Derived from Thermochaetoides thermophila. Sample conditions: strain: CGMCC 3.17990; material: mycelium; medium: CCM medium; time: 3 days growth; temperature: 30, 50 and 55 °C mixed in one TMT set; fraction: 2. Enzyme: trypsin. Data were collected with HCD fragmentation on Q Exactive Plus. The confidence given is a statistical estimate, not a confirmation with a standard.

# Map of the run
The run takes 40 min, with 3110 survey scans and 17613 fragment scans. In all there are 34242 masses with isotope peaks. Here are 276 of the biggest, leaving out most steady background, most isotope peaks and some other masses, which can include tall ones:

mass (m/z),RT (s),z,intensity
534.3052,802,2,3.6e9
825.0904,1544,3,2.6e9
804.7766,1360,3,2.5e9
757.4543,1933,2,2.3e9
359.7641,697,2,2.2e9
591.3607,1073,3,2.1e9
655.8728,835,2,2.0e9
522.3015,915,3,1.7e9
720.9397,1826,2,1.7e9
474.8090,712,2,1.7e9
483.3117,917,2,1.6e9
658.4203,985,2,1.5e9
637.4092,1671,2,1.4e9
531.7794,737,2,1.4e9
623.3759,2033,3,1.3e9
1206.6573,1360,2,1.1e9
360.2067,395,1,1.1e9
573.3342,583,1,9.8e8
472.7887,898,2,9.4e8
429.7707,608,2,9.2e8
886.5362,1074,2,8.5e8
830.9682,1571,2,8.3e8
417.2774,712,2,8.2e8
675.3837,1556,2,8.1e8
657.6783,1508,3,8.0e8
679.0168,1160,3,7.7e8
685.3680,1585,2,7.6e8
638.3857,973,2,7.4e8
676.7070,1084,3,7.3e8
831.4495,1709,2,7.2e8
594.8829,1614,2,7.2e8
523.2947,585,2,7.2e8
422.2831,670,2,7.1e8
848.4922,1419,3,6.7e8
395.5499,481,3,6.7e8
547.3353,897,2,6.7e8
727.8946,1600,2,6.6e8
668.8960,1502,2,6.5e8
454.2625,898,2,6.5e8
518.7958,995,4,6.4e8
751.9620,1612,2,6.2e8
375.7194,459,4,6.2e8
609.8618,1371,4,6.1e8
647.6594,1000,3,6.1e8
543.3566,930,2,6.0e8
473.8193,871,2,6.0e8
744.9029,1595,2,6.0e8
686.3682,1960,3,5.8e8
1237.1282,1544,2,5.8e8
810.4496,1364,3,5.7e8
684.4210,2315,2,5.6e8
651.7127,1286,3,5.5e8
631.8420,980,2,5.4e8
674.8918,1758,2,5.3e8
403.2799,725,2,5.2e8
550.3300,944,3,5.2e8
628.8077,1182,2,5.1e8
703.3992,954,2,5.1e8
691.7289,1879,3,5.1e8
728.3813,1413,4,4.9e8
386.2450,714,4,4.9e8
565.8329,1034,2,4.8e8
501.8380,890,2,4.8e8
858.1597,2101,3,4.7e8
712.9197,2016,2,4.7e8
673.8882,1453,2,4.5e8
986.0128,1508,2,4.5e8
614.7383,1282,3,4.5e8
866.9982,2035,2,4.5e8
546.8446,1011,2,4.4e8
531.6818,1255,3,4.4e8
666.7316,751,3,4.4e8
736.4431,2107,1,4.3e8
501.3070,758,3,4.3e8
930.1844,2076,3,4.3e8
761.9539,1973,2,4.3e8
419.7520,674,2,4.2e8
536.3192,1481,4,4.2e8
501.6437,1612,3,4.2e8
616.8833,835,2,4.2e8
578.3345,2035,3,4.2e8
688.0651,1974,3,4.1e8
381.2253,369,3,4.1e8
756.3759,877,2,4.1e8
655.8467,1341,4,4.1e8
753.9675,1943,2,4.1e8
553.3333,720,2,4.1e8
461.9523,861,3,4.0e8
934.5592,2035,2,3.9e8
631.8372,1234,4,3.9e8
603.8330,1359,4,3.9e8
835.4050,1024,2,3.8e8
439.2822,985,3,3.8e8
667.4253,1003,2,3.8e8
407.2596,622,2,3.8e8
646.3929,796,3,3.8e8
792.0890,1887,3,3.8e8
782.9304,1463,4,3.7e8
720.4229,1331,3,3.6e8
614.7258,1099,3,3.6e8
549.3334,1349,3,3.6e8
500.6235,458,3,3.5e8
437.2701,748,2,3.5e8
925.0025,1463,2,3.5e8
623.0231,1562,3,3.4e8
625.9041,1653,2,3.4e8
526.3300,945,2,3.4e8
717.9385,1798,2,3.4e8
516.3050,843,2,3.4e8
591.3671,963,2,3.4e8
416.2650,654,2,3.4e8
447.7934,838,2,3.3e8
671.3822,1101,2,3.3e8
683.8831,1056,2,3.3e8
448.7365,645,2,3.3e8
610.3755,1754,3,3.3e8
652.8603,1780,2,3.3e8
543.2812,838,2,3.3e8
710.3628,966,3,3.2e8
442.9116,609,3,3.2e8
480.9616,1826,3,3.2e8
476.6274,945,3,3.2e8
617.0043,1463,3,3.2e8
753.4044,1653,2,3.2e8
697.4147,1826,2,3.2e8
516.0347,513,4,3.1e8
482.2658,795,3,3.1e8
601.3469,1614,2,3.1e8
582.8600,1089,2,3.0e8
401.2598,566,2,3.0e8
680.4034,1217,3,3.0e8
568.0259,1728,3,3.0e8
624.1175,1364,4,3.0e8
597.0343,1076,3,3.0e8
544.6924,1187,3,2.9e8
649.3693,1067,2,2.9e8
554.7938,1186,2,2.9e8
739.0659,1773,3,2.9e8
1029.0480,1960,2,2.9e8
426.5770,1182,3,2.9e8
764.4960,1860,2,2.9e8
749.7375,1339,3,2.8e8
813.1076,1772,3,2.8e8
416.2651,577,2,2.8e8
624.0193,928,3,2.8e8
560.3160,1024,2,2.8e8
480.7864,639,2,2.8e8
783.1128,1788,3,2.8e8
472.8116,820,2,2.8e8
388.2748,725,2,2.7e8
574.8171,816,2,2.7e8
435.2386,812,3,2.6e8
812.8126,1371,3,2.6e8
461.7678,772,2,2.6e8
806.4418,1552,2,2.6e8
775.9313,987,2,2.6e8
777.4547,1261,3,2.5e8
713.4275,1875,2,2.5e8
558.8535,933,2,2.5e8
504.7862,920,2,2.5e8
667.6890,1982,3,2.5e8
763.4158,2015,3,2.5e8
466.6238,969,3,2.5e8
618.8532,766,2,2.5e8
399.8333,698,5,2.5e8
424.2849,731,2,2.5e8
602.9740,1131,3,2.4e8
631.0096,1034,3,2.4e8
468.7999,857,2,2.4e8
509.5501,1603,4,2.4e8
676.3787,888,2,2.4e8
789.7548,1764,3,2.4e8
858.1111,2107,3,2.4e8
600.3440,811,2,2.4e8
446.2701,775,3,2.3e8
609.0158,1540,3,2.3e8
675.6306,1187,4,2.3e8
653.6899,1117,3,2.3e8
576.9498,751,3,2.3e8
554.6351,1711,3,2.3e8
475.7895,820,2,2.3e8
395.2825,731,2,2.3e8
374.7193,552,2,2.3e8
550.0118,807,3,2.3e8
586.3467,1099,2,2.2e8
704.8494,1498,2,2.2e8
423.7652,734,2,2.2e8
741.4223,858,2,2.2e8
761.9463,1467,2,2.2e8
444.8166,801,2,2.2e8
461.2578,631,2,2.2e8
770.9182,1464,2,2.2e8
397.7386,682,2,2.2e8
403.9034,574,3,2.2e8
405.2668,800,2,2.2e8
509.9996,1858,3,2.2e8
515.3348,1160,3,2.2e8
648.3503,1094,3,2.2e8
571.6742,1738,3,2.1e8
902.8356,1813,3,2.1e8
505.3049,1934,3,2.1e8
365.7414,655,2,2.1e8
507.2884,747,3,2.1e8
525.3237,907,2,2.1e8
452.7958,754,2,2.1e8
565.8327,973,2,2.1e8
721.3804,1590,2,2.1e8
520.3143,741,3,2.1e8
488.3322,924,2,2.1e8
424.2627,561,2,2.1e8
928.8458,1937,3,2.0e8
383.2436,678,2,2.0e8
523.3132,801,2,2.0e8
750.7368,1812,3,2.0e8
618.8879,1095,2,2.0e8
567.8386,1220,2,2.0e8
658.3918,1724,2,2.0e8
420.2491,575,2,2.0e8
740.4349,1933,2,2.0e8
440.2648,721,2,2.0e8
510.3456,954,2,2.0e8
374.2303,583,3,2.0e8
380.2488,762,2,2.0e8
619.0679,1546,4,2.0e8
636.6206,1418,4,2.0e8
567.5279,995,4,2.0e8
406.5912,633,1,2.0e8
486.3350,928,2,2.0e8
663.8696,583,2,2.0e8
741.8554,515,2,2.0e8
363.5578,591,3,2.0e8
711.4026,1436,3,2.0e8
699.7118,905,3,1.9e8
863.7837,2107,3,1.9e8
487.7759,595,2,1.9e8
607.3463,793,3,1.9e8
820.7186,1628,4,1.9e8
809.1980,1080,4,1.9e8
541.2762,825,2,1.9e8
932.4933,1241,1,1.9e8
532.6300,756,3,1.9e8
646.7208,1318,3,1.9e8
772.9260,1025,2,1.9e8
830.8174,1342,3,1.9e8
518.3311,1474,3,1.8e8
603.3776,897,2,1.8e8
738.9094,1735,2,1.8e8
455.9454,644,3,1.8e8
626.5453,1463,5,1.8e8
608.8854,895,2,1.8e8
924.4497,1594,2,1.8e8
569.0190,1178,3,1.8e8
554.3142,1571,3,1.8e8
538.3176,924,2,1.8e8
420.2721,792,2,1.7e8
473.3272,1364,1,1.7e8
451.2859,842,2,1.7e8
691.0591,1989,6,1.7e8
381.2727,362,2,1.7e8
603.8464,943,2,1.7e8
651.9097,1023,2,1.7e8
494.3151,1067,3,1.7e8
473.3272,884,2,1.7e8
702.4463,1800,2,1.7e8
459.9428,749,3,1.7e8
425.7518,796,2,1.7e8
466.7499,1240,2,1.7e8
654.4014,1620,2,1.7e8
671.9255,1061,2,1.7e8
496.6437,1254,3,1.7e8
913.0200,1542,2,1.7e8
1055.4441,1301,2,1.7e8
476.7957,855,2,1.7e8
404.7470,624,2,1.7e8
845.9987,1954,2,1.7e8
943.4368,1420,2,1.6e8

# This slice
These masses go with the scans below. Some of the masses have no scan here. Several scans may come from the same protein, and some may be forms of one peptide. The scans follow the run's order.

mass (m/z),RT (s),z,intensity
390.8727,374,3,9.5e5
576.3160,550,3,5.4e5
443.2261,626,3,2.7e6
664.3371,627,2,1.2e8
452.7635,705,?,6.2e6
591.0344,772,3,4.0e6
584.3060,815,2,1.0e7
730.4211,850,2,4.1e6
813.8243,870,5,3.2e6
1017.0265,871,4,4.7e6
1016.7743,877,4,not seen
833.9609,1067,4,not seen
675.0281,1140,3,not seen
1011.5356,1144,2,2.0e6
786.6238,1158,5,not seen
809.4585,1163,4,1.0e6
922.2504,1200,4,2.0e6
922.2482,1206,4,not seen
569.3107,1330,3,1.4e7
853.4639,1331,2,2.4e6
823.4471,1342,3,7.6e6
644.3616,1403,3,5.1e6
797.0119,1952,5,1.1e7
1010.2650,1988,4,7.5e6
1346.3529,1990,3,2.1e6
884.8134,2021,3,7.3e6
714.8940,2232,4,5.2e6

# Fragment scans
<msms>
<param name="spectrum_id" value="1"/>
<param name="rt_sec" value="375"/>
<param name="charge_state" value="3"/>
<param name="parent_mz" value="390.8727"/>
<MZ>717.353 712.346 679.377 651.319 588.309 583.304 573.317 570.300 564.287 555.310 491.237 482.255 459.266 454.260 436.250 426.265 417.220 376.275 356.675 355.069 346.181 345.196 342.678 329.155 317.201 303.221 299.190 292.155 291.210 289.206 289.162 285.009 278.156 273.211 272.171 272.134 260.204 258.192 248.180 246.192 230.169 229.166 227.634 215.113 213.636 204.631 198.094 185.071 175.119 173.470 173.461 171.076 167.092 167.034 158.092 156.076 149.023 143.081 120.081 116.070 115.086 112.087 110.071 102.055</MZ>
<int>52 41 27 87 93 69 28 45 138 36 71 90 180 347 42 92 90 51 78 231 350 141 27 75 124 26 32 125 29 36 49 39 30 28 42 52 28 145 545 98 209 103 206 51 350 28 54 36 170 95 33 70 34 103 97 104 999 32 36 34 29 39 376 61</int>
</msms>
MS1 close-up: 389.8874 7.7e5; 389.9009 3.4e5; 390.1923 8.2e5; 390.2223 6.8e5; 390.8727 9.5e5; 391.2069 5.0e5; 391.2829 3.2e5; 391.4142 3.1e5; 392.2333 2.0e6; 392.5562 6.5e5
Proposed sequence: [TMT6plex]-SHEELGGGR
Confidence: firm, 99%
Fragment annotation: 110.071 is immonium H; 346.181 is y4; 454.260 is b2; 230.169 is intact tag; 227.634 is b2++; 459.266 is y5; 175.119 is y1; 292.155 is b3++; 317.201 is b1; 158.092 is y1-NH3; 588.309 is y6; 426.265 is a2; 356.675 is b4++; 329.155 is y4-NH3; 583.304 is b3; 102.055 is immonium E; 272.134 is y3-NH3; 717.353 is y7; 215.113 is y2-NH3; 289.162 is y3; 570.300 is y6-H2O; 436.250 is b2-H2O; 712.346 is b4; 112.087 is immonium R-NH3; 555.310 is a3; 289.206 is a1

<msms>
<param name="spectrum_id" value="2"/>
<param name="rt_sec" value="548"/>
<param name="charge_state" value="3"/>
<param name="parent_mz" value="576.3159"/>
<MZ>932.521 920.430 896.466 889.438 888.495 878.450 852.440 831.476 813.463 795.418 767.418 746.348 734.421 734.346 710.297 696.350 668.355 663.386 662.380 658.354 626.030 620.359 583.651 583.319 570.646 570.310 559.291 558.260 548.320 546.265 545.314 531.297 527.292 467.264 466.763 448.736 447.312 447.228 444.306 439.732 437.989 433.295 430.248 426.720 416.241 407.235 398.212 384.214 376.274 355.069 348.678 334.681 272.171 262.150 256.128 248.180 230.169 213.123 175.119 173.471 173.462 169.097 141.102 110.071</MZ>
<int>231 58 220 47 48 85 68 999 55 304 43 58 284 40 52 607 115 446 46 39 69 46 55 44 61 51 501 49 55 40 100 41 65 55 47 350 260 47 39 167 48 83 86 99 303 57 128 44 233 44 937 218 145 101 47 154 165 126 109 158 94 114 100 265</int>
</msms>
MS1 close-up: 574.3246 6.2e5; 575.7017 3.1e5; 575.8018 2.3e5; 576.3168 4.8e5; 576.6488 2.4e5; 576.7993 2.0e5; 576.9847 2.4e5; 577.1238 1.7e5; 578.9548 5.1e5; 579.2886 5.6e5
Proposed sequence: [TMT6plex]-AEEHVTPASEAK[TMT6plex]
Confidence: firm, 99%
Fragment annotation: 831.476 is y6; 348.678 is b4++; 696.350 is b4; 559.291 is b3; 663.386 is y4; 448.736 is b6++; 795.418 is b5; 416.241 is y6++; 734.421 is y5; 110.071 is immonium H; 447.312 is y2; 376.274 is y1; 932.521 is y7; 896.466 is b6; 439.732 is b6-H2O++; 230.169 is intact tag; 398.212 is b5++; 668.355 is a4; 169.097 is int. PA; 141.102 is int. PA-CO; 430.248 is b2; 878.450 is b6-H2O; 570.646 is p-NH3+++; 407.235 is y6-H2O++; 813.463 is y6-H2O; 467.264 is y7++ iso1; 570.310 is p-H2O+++; 256.128 is int. PAS; 466.763 is y7++; 767.418 is a5; 531.297 is a3

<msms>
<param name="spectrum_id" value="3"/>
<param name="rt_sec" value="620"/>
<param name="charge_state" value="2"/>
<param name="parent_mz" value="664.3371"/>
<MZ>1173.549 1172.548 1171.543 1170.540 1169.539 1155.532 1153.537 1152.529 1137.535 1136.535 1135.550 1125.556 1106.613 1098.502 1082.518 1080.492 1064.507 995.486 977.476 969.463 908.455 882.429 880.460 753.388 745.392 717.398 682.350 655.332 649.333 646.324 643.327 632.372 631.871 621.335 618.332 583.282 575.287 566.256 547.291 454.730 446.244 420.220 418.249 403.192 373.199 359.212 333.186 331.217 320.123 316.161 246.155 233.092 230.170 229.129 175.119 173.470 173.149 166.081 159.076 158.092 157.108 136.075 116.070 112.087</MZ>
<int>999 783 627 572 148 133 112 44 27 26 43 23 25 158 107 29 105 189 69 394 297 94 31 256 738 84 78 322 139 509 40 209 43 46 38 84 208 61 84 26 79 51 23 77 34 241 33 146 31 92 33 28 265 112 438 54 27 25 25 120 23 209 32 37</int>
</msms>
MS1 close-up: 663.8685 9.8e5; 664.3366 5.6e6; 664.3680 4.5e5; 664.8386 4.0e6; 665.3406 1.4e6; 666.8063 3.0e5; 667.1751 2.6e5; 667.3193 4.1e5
Proposed sequence: [TMT6plex]-ESEAVYSSAR
Confidence: firm, 99%
Fragment annotation: 745.392 is b5; 646.324 is b4; 175.119 is y1; 969.463 is y9; 655.332 is p-H2O++; 908.455 is b6; 230.170 is intact tag; 753.388 is y7; 359.212 is b1; 136.075 is immonium Y; 575.287 is b3; 995.486 is b7; 331.217 is a1; 158.092 is y1-NH3; 229.129 is y2-NH3; 1082.518 is b8; 1064.507 is b8-H2O; 882.429 is y8; 316.161 is y3-NH3; 717.398 is a5; 547.291 is a3; 583.282 is y5; 446.244 is b2; 682.350 is y6; 403.192 is y4-NH3; 977.476 is b7-H2O; 566.256 is y5-NH3; 420.220 is y4; 1135.550 is b9-H2O; 618.332 is a4; 112.087 is immonium R-NH3; 333.186 is y3; 246.155 is y2; 880.460 is a6; 159.076 is int. SA; 157.108 is y1-H2O; 418.249 is a2

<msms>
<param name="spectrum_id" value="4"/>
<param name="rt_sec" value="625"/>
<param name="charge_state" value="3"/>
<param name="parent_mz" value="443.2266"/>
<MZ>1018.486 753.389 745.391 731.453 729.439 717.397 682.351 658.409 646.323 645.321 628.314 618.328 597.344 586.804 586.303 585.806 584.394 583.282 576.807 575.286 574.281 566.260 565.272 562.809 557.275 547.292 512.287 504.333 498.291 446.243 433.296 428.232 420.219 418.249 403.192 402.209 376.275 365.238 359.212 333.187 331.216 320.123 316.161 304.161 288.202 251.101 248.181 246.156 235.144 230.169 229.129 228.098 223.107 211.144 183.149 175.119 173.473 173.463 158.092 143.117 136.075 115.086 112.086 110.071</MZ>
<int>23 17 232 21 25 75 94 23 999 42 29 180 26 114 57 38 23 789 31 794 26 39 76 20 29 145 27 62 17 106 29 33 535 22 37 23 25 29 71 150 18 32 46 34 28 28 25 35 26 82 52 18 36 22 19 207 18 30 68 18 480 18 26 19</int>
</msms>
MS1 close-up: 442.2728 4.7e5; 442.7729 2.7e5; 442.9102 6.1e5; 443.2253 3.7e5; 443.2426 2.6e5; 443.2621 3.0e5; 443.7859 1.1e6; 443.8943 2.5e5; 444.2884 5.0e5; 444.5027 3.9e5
The same neutral mass as scan 3, in a different charge state and at about the same time. Recurring here: scan 3's b5, y1, y2, y3, y4, y5, y6 and y7.
Proposed sequence: [TMT6plex]-ESEAVYSSAR
Confidence: firm, 99%
Fragment annotation: 646.323 is b4; 575.286 is b3; 583.282 is y5; 420.219 is y4; 136.075 is immonium Y; 745.391 is b5; 175.119 is y1; 618.328 is a4; 333.187 is y3; 547.292 is a3; 446.243 is b2; 682.351 is y6; 230.169 is intact tag; 565.272 is y5-H2O; 717.397 is a5; 359.212 is b1; 158.092 is y1-NH3; 229.129 is y2-NH3; 316.161 is y3-NH3; 566.260 is y5-NH3; 403.192 is y4-NH3; 223.107 is int. YS-CO; 246.156 is y2; 428.232 is b2-H2O; 557.275 is b3-H2O; 628.314 is b4-H2O; 251.101 is int. YS; 112.086 is immonium R-NH3; 402.209 is y4-H2O; 418.249 is a2; 331.216 is a1; 753.389 is y7

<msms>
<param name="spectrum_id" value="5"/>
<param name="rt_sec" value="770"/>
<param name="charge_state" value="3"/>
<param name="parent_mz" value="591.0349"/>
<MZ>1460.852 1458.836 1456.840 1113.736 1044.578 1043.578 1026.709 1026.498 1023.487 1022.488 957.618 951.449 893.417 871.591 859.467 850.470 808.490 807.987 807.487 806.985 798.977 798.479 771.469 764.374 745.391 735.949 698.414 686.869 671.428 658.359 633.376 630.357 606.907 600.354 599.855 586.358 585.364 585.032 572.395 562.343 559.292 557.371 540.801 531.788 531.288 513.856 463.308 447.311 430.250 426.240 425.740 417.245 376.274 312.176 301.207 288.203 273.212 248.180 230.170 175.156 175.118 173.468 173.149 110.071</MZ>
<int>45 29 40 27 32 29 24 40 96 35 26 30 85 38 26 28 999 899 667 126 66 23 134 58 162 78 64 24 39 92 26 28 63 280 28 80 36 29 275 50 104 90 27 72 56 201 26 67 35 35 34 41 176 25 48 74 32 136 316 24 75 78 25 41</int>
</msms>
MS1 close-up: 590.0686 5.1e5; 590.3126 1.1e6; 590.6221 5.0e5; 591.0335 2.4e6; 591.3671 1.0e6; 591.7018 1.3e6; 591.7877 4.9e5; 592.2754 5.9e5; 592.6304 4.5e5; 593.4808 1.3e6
Proposed sequence: [TMT6plex]-AEEVSPK[TMT6plex]PVK[TMT6plex]
Confidence: firm, 99%
Fragment annotation: 230.170 is intact tag; 600.354 is b7++; 572.395 is y3; 513.856 is y5++; 376.274 is y1; 745.391 is b5; 559.292 is b3; 658.359 is b4; 557.371 is y6++; 735.949 is y9++; 698.414 is b9++; 606.907 is y7++; 301.207 is b1; 671.428 is y8++; 585.364 is p-NH3+++; 430.250 is b2; 273.212 is a1; 585.032 is p-H2O+++; 1113.736 is y6; 1026.709 is y5

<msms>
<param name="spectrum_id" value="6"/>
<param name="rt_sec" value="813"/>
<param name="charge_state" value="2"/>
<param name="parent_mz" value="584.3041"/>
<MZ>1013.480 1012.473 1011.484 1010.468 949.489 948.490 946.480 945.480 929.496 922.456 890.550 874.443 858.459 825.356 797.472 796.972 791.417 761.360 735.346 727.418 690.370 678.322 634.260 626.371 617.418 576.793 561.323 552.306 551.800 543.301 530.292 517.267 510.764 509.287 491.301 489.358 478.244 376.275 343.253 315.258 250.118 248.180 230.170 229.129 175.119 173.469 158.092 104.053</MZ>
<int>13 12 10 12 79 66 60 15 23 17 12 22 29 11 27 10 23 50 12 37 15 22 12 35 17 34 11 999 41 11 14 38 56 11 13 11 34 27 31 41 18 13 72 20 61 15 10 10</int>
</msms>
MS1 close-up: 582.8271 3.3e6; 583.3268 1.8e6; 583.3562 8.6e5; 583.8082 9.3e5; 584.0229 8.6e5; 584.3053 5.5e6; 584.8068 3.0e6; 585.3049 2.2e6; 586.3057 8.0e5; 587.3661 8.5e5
Proposed sequence: [TMT6plex]-LM[Oxidation]AETMAR
Confidence: good, 90%
Fragment annotation: 552.306 is p-CH4SO++; 230.170 is intact tag; 175.119 is y1; 761.360 is y7-CH4SO; 315.258 is a1; 727.418 is b5-CH4SO; 626.371 is b4-CH4SO; 478.244 is y4; 343.253 is b1; 858.459 is b6-CH4SO; 929.496 is b7-CH4SO; 791.417 is b5; 678.322 is y6; 229.129 is y2-NH3; 922.456 is b6; 690.370 is b4; 561.323 is b3; 825.356 is y7; 158.092 is y1-NH3; 104.053 is immonium M

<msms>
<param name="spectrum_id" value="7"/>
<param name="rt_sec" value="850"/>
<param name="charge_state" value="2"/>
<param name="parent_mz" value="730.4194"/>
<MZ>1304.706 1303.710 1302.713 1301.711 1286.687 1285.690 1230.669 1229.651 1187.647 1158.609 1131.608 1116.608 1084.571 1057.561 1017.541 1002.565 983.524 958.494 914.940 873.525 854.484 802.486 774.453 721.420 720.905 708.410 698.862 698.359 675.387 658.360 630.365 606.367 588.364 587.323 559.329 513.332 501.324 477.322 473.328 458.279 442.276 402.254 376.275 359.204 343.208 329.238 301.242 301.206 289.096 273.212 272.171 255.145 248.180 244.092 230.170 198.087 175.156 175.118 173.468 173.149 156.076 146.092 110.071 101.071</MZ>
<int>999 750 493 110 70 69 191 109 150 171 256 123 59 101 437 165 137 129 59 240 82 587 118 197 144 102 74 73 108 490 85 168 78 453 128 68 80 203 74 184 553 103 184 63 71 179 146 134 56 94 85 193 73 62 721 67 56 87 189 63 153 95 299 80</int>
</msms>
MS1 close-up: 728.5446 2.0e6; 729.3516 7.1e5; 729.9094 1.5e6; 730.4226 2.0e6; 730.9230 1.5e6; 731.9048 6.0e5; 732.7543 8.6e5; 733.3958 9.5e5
Proposed sequence: [TMT6plex]-VEEAPVETK[TMT6plex]
Confidence: firm, 99%
Fragment annotation: 230.170 is intact tag; 802.486 is y5; 658.360 is b4; 587.323 is b3; 1131.608 is y8; 873.525 is y6; 477.322 is y2; 721.420 is p-H2O++; 376.275 is y1; 458.279 is b2; 329.238 is b1; 606.367 is y3; 1002.565 is y7; 301.242 is a1; 983.524 is b7; 559.329 is a3; 630.365 is a4; 854.484 is b6; 1084.571 is b8

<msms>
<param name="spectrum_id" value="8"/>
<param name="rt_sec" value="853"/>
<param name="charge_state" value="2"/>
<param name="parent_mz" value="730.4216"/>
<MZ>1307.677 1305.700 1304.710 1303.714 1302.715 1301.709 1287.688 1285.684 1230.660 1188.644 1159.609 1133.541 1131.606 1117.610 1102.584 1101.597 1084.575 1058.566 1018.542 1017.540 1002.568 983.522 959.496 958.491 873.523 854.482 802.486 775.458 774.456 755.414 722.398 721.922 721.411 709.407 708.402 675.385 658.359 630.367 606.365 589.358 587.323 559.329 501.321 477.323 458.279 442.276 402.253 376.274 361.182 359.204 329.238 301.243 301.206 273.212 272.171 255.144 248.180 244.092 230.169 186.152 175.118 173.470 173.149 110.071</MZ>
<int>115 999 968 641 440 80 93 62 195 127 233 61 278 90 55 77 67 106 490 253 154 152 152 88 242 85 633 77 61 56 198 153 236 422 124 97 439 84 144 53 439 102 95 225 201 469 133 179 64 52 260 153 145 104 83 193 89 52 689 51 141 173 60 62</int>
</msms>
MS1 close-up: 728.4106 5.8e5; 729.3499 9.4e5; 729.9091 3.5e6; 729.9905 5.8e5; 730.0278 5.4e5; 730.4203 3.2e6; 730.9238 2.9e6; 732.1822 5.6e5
Same precursor as scan 7 and at about the same time. The peaks in common include that scan's b8, y1, y2, y3, y5, y6, y7 and y8.
Proposed sequence: [TMT6plex]-VEEAPVETK[TMT6plex]
Confidence: firm, 99%
Fragment annotation: 230.169 is intact tag; 802.486 is y5; 587.323 is b3; 658.359 is b4; 1131.606 is y8; 329.238 is b1; 873.523 is y6; 721.411 is p-H2O++; 477.323 is y2; 458.279 is b2; 376.274 is y1; 1002.568 is y7; 301.243 is a1; 983.522 is b7; 606.365 is y3; 559.329 is a3; 854.482 is b6; 630.367 is a4; 1084.575 is b8; 755.414 is b5

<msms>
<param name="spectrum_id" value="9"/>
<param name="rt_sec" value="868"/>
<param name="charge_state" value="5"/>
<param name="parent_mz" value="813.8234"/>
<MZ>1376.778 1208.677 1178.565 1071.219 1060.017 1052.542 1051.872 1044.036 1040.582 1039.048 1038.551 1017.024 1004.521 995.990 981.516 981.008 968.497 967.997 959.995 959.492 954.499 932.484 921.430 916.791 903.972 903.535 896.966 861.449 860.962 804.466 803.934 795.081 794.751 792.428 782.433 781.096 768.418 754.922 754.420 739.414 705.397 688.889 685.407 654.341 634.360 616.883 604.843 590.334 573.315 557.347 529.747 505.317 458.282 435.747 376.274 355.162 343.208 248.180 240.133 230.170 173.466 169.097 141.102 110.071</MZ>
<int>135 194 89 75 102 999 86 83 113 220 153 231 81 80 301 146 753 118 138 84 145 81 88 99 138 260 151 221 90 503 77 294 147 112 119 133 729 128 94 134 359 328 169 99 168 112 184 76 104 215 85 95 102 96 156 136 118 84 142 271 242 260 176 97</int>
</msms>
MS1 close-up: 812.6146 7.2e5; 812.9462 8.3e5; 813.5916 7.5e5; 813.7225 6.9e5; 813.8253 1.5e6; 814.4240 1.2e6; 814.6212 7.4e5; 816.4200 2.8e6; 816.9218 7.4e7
Proposed sequence: [TMT6plex]-SATTTTQEEK[TMT6plex]PSSEPAPAADETPAPAHVVAEEK[TMT6plex] selected as M+1
Confidence: firm, 99%
Fragment annotation: 1052.542 is b16++; 968.497 is b14++; 768.418 is b10++; 804.466 is y5; 705.397 is y4; 688.889 is y11++; 981.516 is y17++ iso1; 230.170 is intact tag; 903.535 is y6; 169.097 is int. PA; 1017.024 is b15++; 861.449 is y14++; 1208.677 is y9; 604.843 is y9++; 141.102 is int. PA-CO; 634.360 is y3; 376.274 is y1; 896.966 is y15++; 981.008 is y17++; 240.133 is int. APA; 903.972 is b13++; 959.995 is b14-H2O++ iso1; 355.162 is int. PAAD; 1376.778 is y11; 739.414 is y12++; 1040.582 is y7; 792.428 is b6; 573.315 is int. PAPAHV; 654.341 is y17+++; 110.071 is immonium H; 505.317 is y2; 1178.565 is b9; 959.492 is b14-H2O++; 1044.036 is b16-NH3++; 932.484 is y16++; 803.934 is y13++; 590.334 is b4

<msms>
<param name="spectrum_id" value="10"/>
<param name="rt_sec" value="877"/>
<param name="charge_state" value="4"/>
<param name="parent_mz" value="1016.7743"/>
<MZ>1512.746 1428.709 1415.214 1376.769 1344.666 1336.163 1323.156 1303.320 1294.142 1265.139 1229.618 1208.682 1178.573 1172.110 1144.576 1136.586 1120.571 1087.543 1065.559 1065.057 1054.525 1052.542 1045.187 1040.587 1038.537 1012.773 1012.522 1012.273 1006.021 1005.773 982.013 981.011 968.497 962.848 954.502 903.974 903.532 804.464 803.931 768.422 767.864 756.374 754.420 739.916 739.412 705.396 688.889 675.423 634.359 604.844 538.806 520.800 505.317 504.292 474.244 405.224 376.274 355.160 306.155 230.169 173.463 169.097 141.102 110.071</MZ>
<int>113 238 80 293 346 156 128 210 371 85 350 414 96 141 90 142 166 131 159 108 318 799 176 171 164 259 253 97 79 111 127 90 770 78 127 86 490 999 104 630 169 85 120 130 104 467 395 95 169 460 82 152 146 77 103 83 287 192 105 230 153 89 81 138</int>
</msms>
Proposed sequence: [TMT6plex]-SATTTTQEEK[TMT6plex]PSSEPAPAADETPAPAHVVAEEK[TMT6plex]
Confidence: firm, 99%
Fragment annotation: 804.464 is y5; 1052.542 is b16++; 968.497 is b14++; 768.422 is b10++; 903.532 is y6; 705.396 is y4; 604.844 is y9++; 1208.682 is y9; 688.889 is y11++; 1294.142 is b21++; 1229.618 is b20++; 1344.666 is b22++; 1054.525 is b27+++; 1376.769 is y11; 376.274 is y1; 1012.773 is p-NH3++++ iso1; 1012.522 is p-NH3++++; 1428.709 is b24++; 230.169 is intact tag; 355.160 is int. PAAD; 1040.587 is y7; 634.359 is y3; 1120.571 is b29+++; 1065.559 is y19++ iso1; 520.800 is y7++; 505.317 is y2; 1136.586 is b18++; 1172.110 is b19++; 110.071 is immonium H; 1087.543 is b28+++; 739.916 is y12++ iso1; 1512.746 is b26++; 1065.057 is y19++; 306.155 is int. PAH; 739.412 is y12++; 803.931 is y13++; 474.244 is int. PAPAH; 1012.273 is p-H2O++++; 1178.573 is b9; 981.011 is y17++; 169.097 is int. PA; 903.974 is b13++; 1265.139 is y23++; 405.224 is int. PAHV; 141.102 is int. PA-CO; 962.848 is y24+++; 504.292 is int. PAHVV

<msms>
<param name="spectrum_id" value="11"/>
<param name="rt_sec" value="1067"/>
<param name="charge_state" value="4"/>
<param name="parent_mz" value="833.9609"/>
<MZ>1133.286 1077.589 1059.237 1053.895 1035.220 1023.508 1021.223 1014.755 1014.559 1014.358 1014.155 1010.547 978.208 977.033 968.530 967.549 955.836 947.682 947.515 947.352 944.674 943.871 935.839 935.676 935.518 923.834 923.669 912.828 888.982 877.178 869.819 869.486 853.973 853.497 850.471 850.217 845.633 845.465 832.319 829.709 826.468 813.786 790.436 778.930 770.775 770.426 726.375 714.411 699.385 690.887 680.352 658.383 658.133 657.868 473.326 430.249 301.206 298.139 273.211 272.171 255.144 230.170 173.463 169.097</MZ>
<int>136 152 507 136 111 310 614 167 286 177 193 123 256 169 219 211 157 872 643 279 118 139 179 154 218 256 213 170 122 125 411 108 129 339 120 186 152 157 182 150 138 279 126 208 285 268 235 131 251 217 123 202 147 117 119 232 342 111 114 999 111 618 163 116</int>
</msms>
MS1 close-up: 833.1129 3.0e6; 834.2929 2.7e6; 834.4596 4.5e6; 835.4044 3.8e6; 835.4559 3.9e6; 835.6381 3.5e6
Proposed sequence: [TMT6plex]-AEPAEETK[TMT6plex]LEAPVEK[TMT6plex]PAEPVEEPR
Confidence: firm, 99%
Fragment annotation: 272.171 is y2; 230.170 is intact tag; 1021.223 is b22+++; 869.819 is b18+++; 301.206 is b1; 1023.508 is y9; 770.775 is b15+++; 978.208 is b21+++; 726.375 is y6; 430.249 is b2; 968.530 is y22+++; 690.887 is y10++; 778.930 is b10++; 977.033 is b14++; 829.709 is p-NH3++++; 826.468 is y18+++; 714.411 is b9++; 853.973 is b12-H2O++; 888.982 is y14++; 657.868 is b8++; 273.211 is a1; 298.139 is int. EPA; 255.144 is y2-NH3; 869.486 is y19+++

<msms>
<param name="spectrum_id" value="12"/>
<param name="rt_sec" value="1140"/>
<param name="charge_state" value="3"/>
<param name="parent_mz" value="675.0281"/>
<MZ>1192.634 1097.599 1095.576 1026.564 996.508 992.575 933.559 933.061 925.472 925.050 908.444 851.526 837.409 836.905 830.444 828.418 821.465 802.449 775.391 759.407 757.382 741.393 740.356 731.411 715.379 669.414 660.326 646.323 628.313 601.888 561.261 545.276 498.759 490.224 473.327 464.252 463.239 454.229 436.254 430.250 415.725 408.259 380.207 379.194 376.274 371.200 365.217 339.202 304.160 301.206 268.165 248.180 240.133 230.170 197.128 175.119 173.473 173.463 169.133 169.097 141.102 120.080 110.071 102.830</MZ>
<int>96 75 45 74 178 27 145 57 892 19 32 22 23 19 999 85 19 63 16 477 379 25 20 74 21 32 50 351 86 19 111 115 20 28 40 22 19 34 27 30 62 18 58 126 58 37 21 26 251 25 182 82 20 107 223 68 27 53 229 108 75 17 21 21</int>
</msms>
Proposed sequence: [TMT6plex]-AEDTLAPVAPAPVAADER selected as M+1
Confidence: firm, 99%
Fragment annotation: 830.444 is b6; 925.472 is y9; 759.407 is b5; 757.382 is y7; 646.323 is b4; 304.160 is y2; 169.133 is int. PV-CO; 197.128 is int. PV; 268.165 is int. APV; 996.508 is y10; 379.194 is y7++; 545.276 is b3; 561.261 is y5; 169.097 is int. AP; 230.170 is intact tag; 1192.634 is y12; 628.313 is b4-H2O; 828.418 is y8; 141.102 is int. AP-CO; 1097.599 is b9; 731.411 is a5; 1026.564 is b8; 175.119 is y1; 802.449 is a6; 660.326 is y6; 1095.576 is y11; 454.229 is int. PVAAD; 908.444 is y9-NH3; 430.250 is b2; 490.224 is y4; 436.254 is int. PVAPA; 339.202 is int. APVA; 301.206 is b1; 741.393 is b5-H2O; 365.217 is int. PVAP; 740.356 is y7-NH3; 498.759 is y10++; 240.133 is int. APA; 463.239 is y9++

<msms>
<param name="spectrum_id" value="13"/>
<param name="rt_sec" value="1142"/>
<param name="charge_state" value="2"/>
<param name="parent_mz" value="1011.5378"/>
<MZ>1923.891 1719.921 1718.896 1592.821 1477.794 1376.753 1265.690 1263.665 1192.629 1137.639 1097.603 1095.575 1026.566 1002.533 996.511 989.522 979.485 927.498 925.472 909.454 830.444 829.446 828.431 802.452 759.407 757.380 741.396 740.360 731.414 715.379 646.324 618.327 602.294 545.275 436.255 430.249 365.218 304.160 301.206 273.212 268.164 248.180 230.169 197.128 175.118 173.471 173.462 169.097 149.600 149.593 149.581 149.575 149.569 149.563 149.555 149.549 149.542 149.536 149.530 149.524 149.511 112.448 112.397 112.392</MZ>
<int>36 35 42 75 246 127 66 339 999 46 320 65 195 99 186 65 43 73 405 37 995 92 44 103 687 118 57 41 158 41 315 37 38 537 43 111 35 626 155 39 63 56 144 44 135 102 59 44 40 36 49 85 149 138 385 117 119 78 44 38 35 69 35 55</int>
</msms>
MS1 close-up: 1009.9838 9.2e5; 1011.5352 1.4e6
Proposed sequence: [TMT6plex]-AEDTLAPVAPAPVAADER
Confidence: firm, 99%
Fragment annotation: 1192.629 is y12; 830.444 is b6; 759.407 is b5; 304.160 is y2; 545.275 is b3; 925.472 is y9; 1263.665 is y13; 1097.603 is b9; 646.324 is b4; 1477.794 is y15; 1026.566 is b8; 996.511 is y10; 731.414 is a5; 301.206 is b1; 230.169 is intact tag; 175.118 is y1; 1376.753 is y14; 757.380 is y7; 430.249 is b2; 802.452 is a6; 1002.533 is p-H2O++; 1592.821 is y16; 927.498 is b7; 1265.690 is b11; 1095.575 is y11; 268.164 is int. APV; 741.396 is b5-H2O; 197.128 is int. PV; 169.097 is int. AP; 436.255 is int. PVAPA; 979.485 is y10-NH3; 740.360 is y7-NH3; 273.212 is a1; 618.327 is a4; 365.218 is int. PVAP

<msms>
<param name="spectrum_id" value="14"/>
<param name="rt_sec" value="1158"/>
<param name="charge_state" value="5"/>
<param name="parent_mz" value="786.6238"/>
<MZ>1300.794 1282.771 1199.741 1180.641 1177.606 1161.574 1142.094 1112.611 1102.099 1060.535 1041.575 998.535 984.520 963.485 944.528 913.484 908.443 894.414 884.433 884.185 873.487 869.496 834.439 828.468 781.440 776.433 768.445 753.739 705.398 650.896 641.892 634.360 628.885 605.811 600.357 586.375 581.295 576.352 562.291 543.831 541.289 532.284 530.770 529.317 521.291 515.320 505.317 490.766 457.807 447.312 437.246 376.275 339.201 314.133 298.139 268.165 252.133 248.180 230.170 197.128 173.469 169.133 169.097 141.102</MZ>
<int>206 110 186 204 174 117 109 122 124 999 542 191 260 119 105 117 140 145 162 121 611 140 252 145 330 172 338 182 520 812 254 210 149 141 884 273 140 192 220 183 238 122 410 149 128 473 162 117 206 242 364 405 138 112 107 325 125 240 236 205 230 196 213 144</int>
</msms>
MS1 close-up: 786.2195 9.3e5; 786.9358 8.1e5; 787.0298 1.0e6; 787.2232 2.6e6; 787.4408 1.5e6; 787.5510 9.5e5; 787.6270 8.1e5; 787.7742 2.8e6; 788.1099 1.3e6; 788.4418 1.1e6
Proposed sequence: [TMT6plex]-VEAAPATETEAAPAK[TMT6plex]EEEAPVPVAAPAPAEEAK[TMT6plex]
Confidence: firm, 99%
Fragment annotation: 600.357 is b4; 873.487 is y6; 1041.575 is y8; 705.398 is y4; 376.275 is y1; 437.246 is y6++; 768.445 is b6; 268.165 is int. APV; 447.312 is y2; 230.170 is intact tag; 576.352 is y3; 998.535 is b8; 1177.606 is b19++; 776.433 is y5; 529.317 is b3; 869.496 is b7; 339.201 is int. PVAA; 521.291 is y8++; 1112.611 is y9; 913.484 is int. PAK[TMT6plex]EEE; 1142.094 is b18++; 298.139 is int. EAP; 944.528 is y7

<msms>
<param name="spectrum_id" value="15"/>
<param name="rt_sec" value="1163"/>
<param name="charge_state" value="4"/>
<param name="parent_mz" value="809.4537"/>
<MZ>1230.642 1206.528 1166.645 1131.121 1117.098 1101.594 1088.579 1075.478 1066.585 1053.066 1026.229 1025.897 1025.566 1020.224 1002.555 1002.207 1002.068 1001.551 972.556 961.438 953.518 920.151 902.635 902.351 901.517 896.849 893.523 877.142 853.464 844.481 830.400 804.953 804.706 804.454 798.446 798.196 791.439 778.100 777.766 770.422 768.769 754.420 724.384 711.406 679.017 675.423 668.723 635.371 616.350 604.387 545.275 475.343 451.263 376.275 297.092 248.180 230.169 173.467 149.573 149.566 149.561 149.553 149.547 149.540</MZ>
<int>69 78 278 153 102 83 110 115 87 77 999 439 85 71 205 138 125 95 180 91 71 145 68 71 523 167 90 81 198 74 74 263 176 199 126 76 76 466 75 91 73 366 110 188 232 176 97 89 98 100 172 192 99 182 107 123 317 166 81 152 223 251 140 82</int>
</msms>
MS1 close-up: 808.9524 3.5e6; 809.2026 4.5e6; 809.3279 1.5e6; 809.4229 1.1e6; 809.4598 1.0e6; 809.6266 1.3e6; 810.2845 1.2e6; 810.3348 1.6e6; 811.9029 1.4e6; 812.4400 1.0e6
Proposed sequence: [TMT6plex]-AEDK[TMT6plex]VTESEVK[TMT6plex]VEEAPEAEVK[TMT6plex] selected as M+2
Confidence: firm, 99%
Fragment annotation: 901.517 is y6; 778.100 is b15+++; 754.420 is b14+++; 230.169 is intact tag; 1166.645 is b15++; 804.953 is p-NH3++++ iso1; 853.464 is b17+++; 475.343 is y2; 711.406 is b13+++; 376.275 is y1; 972.556 is y7; 675.423 is y4; 804.706 is p-NH3++++; 545.275 is b3; 896.849 is y18+++; 1131.121 is b14++; 920.151 is b19+++; 724.384 is b9++; 604.387 is y3; 451.263 is y6++; 616.350 is b7++; 1001.551 is y14++; 893.523 is y12++; 635.371 is b11+++; 1101.594 is y8; 877.142 is b18+++; 777.766 is y17+++; 1230.642 is y9

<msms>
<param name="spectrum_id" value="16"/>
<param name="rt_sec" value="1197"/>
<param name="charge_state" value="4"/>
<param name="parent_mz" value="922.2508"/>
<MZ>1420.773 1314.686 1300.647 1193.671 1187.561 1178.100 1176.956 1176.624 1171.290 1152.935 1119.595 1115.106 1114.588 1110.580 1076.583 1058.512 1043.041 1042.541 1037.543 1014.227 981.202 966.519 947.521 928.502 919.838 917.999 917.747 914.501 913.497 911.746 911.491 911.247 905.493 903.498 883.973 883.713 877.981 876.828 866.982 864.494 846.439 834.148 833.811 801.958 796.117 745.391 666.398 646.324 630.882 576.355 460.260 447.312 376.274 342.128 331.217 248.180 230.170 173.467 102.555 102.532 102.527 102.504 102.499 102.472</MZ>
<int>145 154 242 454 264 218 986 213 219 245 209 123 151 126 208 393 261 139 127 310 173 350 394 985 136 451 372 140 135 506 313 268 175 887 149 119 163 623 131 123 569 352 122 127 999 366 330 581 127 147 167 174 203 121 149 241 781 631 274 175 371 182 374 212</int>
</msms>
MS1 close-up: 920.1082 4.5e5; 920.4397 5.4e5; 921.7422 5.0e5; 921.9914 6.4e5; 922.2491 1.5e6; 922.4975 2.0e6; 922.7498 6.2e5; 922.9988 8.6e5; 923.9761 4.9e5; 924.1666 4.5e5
Proposed sequence: [TMT6plex]-TEADVTPDELPK[TMT6plex]AEEAAEAK[TMT6plex]PTEEAK[TMT6plex]
Confidence: firm, 99%
Fragment annotation: 796.117 is y16+++; 928.502 is b20+++; 903.498 is y6; 230.170 is intact tag; 876.828 is y18+++; 646.324 is b4; 846.439 is b6; 1193.671 is y16++; 917.999 is p-NH3++++; 947.521 is y20+++; 1058.512 is b8; 917.747 is p-H2O++++; 745.391 is b5; 834.148 is y17+++ iso1; 966.519 is y14++; 666.398 is y8++; 1014.227 is y22+++; 1187.561 is b9; 1043.041 is b15++ iso1; 1300.647 is b10; 1178.100 is b18++; 376.274 is y1; 447.312 is y2; 981.202 is y21+++; 460.260 is b2; 877.981 is b12++; 331.217 is b1; 576.355 is y3; 1420.773 is y20++; 1042.541 is b15++; 913.497 is b13++; 630.882 is y7++; 801.958 is y11++; 1037.543 is b23+++; 833.811 is y17+++; 342.128 is int. PDE

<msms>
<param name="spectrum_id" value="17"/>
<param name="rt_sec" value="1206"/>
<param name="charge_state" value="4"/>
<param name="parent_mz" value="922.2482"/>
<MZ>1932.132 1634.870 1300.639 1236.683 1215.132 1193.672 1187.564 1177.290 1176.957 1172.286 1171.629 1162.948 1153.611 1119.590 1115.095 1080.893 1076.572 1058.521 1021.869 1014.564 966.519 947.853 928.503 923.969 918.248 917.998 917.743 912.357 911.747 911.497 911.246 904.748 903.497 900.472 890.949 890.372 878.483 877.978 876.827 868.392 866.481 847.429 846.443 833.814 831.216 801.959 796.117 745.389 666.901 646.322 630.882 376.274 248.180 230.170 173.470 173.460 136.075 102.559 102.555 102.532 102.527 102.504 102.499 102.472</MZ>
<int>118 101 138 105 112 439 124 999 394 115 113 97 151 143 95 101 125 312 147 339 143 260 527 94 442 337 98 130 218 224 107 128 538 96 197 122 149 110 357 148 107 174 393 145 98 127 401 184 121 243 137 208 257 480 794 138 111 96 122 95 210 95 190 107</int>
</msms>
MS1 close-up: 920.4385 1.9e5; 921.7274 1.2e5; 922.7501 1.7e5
Same precursor as scan 16 and at about the same time. Recurring here: that scan's y6, y7++, y11++, y14++, y16++, y16+++, y17+++ and y18+++.
Proposed sequence: [TMT6plex]-TEADVTPDELPK[TMT6plex]AEEAAEAK[TMT6plex]PTEEAK[TMT6plex]
Confidence: good, 90%
Fragment annotation: 903.497 is y6; 928.503 is b20+++; 230.170 is intact tag; 918.248 is p-NH3++++ iso1; 1193.672 is y16++; 796.117 is y16+++; 846.443 is b6; 876.827 is y18+++; 917.998 is p-NH3++++; 1058.521 is b8; 646.322 is b4; 376.274 is y1; 745.389 is b5; 878.483 is b12++ iso1; 833.814 is y17+++; 966.519 is y14++; 1300.639 is b10; 630.882 is y7++; 801.959 is y11++; 1187.564 is b9; 877.978 is b12++; 866.481 is y12++; 917.743 is p-H2O++++

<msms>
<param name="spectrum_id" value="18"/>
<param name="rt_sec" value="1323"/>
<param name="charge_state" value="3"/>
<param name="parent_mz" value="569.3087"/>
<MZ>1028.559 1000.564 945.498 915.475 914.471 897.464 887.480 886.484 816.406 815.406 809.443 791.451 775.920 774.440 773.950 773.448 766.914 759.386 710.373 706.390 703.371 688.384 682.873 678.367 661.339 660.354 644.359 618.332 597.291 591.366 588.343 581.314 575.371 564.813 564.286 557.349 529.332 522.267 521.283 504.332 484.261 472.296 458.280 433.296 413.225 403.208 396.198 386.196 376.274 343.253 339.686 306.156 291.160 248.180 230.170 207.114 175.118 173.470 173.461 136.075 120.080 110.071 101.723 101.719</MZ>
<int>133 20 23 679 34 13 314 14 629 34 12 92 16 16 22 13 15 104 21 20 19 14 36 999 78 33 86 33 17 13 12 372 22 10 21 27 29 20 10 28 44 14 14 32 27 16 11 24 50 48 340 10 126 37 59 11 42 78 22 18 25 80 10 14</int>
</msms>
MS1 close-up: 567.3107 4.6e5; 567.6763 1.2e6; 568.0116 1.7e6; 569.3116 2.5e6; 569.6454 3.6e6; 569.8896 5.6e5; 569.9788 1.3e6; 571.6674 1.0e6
Proposed sequence: [TMT6plex]-LWDDGVIPPAHTR
Confidence: firm, 99%
Fragment annotation: 678.367 is y6; 915.475 is b6; 816.406 is b5; 581.314 is y5; 339.686 is y6++; 887.480 is a6; 1028.559 is b7; 291.160 is y5++; 759.386 is b4; 791.451 is y7; 644.359 is b3; 110.071 is immonium H; 661.339 is y6-NH3; 230.170 is intact tag; 343.253 is b1; 484.261 is y4; 175.118 is y1; 660.354 is y6-H2O; 529.332 is b2; 413.225 is y3; 564.286 is y5-NH3; 1000.564 is a7; 403.208 is int. PPAH; 897.464 is b6-H2O; 207.114 is y3++; 396.198 is y3-NH3; 306.156 is int. PAH

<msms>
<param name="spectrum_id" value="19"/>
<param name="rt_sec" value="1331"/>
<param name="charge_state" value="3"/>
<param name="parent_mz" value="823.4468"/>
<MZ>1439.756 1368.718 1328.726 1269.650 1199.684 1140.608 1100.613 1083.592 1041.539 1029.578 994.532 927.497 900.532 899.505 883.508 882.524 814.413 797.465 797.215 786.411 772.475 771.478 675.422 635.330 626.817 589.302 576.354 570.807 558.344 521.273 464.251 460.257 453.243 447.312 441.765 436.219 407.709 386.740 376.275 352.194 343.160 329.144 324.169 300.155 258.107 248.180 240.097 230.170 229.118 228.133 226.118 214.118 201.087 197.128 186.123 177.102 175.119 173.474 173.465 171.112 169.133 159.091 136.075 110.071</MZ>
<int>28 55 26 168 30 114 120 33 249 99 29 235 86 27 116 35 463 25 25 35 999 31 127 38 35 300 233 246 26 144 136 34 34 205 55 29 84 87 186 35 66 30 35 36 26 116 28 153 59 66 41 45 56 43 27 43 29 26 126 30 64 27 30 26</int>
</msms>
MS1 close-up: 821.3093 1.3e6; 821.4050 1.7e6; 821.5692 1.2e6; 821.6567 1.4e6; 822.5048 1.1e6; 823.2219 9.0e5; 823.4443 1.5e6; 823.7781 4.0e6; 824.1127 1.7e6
Proposed sequence: [TMT6plex]-TEEPQLNVEVAEQPVEAK[TMT6plex]
Confidence: firm, 99%
Fragment annotation: 772.475 is y5; 814.413 is b5; 589.302 is b3; 1041.539 is b7; 927.497 is b6; 576.354 is y3; 447.312 is y2; 376.275 is y1; 1269.650 is b9; 230.170 is intact tag; 675.422 is y4; 1100.613 is y8; 883.508 is y6-NH3; 1140.608 is b8; 1029.578 is y7; 386.740 is y5++; 900.532 is y6; 228.133 is int. LN; 343.160 is int. NVE; 169.133 is int. PV-CO; 229.118 is int. VE; 201.087 is int. AE; 441.765 is y6-H2O++; 1368.718 is b10; 214.118 is int. NV; 197.128 is int. PV; 226.118 is int. PQ; 300.155 is int. EVA; 882.524 is y6-H2O; 460.257 is b2; 453.243 is int. PQLN; 1083.592 is y8-NH3; 171.112 is int. VA; 1199.684 is y9; 329.144 is int. AEQ; 240.097 is int. EQ-H2O; 1439.756 is b11; 186.123 is int. NV-CO; 899.505 is a6; 258.107 is int. EQ; 1328.726 is y10; 558.344 is y3-H2O

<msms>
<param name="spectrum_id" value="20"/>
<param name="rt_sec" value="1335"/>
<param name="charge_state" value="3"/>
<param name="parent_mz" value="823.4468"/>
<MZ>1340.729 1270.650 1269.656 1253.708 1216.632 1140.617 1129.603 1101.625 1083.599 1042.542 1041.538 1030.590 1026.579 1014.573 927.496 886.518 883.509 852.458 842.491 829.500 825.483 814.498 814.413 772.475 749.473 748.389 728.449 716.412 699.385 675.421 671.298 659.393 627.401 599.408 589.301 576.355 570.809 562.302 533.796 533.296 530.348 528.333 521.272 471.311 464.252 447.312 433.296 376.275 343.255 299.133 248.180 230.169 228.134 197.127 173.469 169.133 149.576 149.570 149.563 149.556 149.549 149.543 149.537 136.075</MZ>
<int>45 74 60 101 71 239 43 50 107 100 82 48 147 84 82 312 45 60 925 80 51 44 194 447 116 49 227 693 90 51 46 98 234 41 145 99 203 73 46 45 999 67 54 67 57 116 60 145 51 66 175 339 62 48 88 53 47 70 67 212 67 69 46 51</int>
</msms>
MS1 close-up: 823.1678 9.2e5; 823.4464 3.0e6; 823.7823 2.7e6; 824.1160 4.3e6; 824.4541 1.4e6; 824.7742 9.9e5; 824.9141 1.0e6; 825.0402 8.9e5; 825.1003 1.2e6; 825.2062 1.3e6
The same precursor as scan 19 and at about the same time. Recurring here: scan 19's b7, b8, b9, y1, y2, y3, y4 and y5.
Proposed sequence: [TMT6plex]-TEEPQLNVEVAEQPVEAK[TMT6plex]
Confidence: firm, 99%
Fragment annotation: 772.475 is y5; 230.169 is intact tag; 1140.617 is b8; 814.413 is b5; 376.275 is y1; 589.301 is b3; 447.312 is y2; 1042.542 is b7 iso1; 576.355 is y3; 927.496 is b6; 1041.538 is b7; 1270.650 is b9 iso1; 1269.656 is b9; 675.421 is y4; 883.509 is y6-NH3

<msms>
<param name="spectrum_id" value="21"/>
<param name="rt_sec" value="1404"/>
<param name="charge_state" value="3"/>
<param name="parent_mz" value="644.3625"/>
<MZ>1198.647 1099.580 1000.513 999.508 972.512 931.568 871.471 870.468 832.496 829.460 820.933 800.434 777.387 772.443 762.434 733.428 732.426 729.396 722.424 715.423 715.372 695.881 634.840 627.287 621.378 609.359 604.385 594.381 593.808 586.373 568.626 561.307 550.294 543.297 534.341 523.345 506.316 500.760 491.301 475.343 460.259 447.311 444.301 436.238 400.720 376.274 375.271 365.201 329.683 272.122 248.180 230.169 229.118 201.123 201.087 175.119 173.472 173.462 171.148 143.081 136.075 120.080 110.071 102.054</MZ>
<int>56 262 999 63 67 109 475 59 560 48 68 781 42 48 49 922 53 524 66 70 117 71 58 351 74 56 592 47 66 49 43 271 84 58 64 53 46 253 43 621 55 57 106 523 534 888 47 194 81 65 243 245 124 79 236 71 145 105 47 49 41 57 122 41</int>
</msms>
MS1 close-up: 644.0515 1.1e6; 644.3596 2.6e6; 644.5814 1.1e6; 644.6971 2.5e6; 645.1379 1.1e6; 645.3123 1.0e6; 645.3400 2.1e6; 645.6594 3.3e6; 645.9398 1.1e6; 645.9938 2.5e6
Proposed sequence: [TMT6plex]-TETPAAAEVVEEVK[TMT6plex]
Confidence: firm, 99%
Fragment annotation: 1000.513 is b8; 733.428 is y4; 376.274 is y1; 800.434 is b6; 475.343 is y2; 604.385 is y3; 832.496 is y5; 729.396 is b5; 871.471 is b7; 561.307 is b3; 1099.580 is b9; 230.169 is intact tag; 201.087 is int. AE; 229.118 is int. EV; 931.568 is y6; 201.123 is int. EV-CO; 715.423 is y4-H2O; 972.512 is a8; 272.122 is int. AAE; 543.297 is b3-H2O; 1198.647 is b10; 460.259 is b2; 586.373 is y3-H2O; 143.081 is int. AA; 772.443 is a6; 102.054 is immonium E

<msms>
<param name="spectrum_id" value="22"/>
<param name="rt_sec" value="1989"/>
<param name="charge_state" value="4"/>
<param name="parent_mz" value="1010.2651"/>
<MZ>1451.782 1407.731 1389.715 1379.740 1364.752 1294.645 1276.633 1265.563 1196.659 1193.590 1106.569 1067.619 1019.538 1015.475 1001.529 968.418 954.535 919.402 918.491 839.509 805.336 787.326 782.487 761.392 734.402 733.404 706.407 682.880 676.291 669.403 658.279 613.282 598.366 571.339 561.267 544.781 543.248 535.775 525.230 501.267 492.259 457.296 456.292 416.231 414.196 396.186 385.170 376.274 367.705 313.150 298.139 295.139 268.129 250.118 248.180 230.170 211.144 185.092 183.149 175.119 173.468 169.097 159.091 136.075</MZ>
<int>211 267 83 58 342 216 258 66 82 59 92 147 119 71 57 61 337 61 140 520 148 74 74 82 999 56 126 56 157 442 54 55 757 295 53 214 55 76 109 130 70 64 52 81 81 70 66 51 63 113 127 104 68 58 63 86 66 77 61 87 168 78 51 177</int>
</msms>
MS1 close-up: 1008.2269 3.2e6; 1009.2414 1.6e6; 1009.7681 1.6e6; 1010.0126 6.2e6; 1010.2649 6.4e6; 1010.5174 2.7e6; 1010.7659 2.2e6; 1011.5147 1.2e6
Proposed sequence: [TMT6plex]-NLNYPSTSSTIPSQTFDEPLYSPAELN[Deamidated]GLAPVNLR selected as M+2
Confidence: good, 90%
Fragment annotation: 734.402 is b4; 598.366 is y5; 839.509 is y8; 669.403 is y6; 1364.752 is y13; 954.535 is y9; 571.339 is b3; 1407.731 is b11; 1276.633 is b10-H2O; 1294.645 is b10; 1451.782 is y14; 136.075 is immonium Y; 676.291 is int. PSQTFD; 1067.619 is y10; 918.491 is b6; 298.139 is int. PAE; 706.407 is a4; 1019.538 is b7; 313.150 is int. PSQ; 295.139 is int. PSQ-H2O; 1106.569 is b8; 175.119 is y1; 230.170 is intact tag; 1389.715 is b11-H2O; 1196.659 is y11; 414.196 is int. PSQT; 169.097 is int. PA; 185.092 is int. PS; 782.487 is y7; 385.170 is int. SPAE; 211.144 is int. IP; 457.296 is b2; 183.149 is int. IP-CO; 1193.590 is b9; 1379.740 is a11; 1001.529 is b7-H2O; 682.880 is y13++; 561.267 is int. PSQTF

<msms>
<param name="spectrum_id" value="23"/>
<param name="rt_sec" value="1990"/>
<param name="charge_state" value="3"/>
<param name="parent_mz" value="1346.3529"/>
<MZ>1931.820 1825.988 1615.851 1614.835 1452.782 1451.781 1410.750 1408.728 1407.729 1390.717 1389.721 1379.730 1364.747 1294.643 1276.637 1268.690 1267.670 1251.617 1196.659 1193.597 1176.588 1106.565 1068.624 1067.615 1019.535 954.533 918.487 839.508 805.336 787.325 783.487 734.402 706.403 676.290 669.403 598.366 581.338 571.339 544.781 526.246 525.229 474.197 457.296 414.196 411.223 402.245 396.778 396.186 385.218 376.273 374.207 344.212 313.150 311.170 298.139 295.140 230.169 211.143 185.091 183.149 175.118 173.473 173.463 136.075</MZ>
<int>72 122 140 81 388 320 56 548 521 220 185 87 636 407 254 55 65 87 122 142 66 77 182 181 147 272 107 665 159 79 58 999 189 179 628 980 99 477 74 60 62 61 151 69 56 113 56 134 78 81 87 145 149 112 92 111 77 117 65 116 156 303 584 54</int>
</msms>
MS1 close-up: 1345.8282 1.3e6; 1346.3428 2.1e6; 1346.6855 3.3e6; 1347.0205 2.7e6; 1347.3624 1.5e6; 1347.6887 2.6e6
Proposed sequence: [TMT6plex]-NLNYPSTSSTIPSQTFDEPLYSPAELN[Deamidated]GLAPVNLR selected as M+1
Confidence: good, 90%
Fragment annotation: 734.402 is b4; 598.366 is y5; 839.508 is y8; 1364.747 is y13; 669.403 is y6; 1408.728 is b11 iso1; 1407.729 is b11; 571.339 is b3; 1294.643 is b10; 1452.782 is y14 iso1; 1451.781 is y14; 954.533 is y9; 1276.637 is b10-H2O; 1390.717 is b11-H2O iso1; 706.403 is a4; 1389.721 is b11-H2O; 1068.624 is y10 iso1; 1067.615 is y10; 676.290 is int. PSQTFD; 175.118 is y1; 457.296 is b2; 313.150 is int. PSQ; 1019.535 is b7; 344.212 is b1; 1193.597 is b9; 1615.851 is y15 iso1; 1196.659 is y11; 211.143 is int. IP; 183.149 is int. IP-CO; 402.245 is y3; 311.170 is int. PVN; 295.140 is int. PSQ-H2O; 918.487 is b6; 581.338 is y5-NH3; 298.139 is int. PAE; 374.207 is int. PLY; 1379.730 is a11; 1614.835 is y15; 385.218 is y3-NH3; 230.169 is intact tag; 1106.565 is b8; 414.196 is int. PSQT; 185.091 is int. PS; 526.246 is int. PAELN[Deamidated]; 411.223 is int. PAEL; 136.075 is immonium Y

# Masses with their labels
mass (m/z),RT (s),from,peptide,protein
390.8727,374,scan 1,[TMT6plex]-SHEELGGGR,methylcrotonoyl-CoA carboxylase (G0S1E6)
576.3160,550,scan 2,[TMT6plex]-AEEHVTPASEAK[TMT6plex],Uncharacterized protein (G0SDS5)
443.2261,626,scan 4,[TMT6plex]-ESEAVYSSAR,methylcrotonoyl-CoA carboxylase (G0S1E6)
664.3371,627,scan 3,[TMT6plex]-ESEAVYSSAR,methylcrotonoyl-CoA carboxylase (G0S1E6)
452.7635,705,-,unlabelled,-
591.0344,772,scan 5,[TMT6plex]-AEEVSPK[TMT6plex]PVK[TMT6plex],Uncharacterized protein (G0SDS5)
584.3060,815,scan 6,[TMT6plex]-LM[Oxidation]AETMAR,methylcrotonoyl-CoA carboxylase (G0S1E6)
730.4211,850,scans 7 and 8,[TMT6plex]-VEEAPVETK[TMT6plex],Uncharacterized protein (G0SDS5)
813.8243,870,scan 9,[TMT6plex]-SATTTTQEEK[TMT6plex]PSSEPAPAADETPAPAHVVAEEK[TMT6plex] selected as M+1,Uncharacterized protein (G0SDS5)
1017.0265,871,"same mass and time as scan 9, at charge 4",[TMT6plex]-SATTTTQEEK[TMT6plex]PSSEPAPAADETPAPAHVVAEEK[TMT6plex] selected as M+1,Uncharacterized protein (G0SDS5)
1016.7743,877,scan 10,[TMT6plex]-SATTTTQEEK[TMT6plex]PSSEPAPAADETPAPAHVVAEEK[TMT6plex],Uncharacterized protein (G0SDS5)
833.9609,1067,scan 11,[TMT6plex]-AEPAEETK[TMT6plex]LEAPVEK[TMT6plex]PAEPVEEPR,Uncharacterized protein (G0SDS5)
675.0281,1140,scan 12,[TMT6plex]-AEDTLAPVAPAPVAADER selected as M+1,Uncharacterized protein (G0SDS5)
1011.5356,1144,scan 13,[TMT6plex]-AEDTLAPVAPAPVAADER,Uncharacterized protein (G0SDS5)
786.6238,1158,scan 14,[TMT6plex]-VEAAPATETEAAPAK[TMT6plex]EEEAPVPVAAPAPAEEAK[TMT6plex],Uncharacterized protein (G0SDS5)
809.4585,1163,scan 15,[TMT6plex]-AEDK[TMT6plex]VTESEVK[TMT6plex]VEEAPEAEVK[TMT6plex] selected as M+2,Uncharacterized protein (G0SDS5)
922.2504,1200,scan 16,[TMT6plex]-TEADVTPDELPK[TMT6plex]AEEAAEAK[TMT6plex]PTEEAK[TMT6plex],Uncharacterized protein (G0SDS5)
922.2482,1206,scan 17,[TMT6plex]-TEADVTPDELPK[TMT6plex]AEEAAEAK[TMT6plex]PTEEAK[TMT6plex],Uncharacterized protein (G0SDS5)
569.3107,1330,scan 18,[TMT6plex]-LWDDGVIPPAHTR,methylcrotonoyl-CoA carboxylase (G0S1E6)
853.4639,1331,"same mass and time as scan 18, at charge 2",[TMT6plex]-LWDDGVIPPAHTR,methylcrotonoyl-CoA carboxylase (G0S1E6)
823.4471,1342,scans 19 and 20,[TMT6plex]-TEEPQLNVEVAEQPVEAK[TMT6plex],Uncharacterized protein (G0SDS5)
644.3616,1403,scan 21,[TMT6plex]-TETPAAAEVVEEVK[TMT6plex],Uncharacterized protein (G0SDS5)
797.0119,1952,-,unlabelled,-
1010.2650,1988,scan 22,[TMT6plex]-NLNYPSTSSTIPSQTFDEPLYSPAELN[Deamidated]GLAPVNLR selected as M+2,methylcrotonoyl-CoA carboxylase (G0S1E6)
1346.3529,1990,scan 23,[TMT6plex]-NLNYPSTSSTIPSQTFDEPLYSPAELN[Deamidated]GLAPVNLR selected as M+1,methylcrotonoyl-CoA carboxylase (G0S1E6)
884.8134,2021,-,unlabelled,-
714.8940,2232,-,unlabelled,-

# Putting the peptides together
- Scans 1, 3, 4, 6, 18, 22 and 23: 5 peptides of methylcrotonoyl-CoA carboxylase (CTHT_0013320, G0S1E6, Chaetomium thermophilum). These scans cover residues 107-114, 315-323, 352-386 and 562-584 of its 613 residues.
- Scans 2, 5, 7, 8, 9, 10, 11, 12, 13, 14, 15, 16, 17, 19, 20 and 21: 11 peptides of Uncharacterized protein (CTHT_0052820, G0SDS5, Chaetomium thermophilum). These scans cover residues 212-229, 246-278, 1737-1750, 1868-1891, 2278-2303, 2952-2984, 3097-3117, 3251-3259, 3738-3749, 4610-4627 and 5228-5237 of its 6883 residues.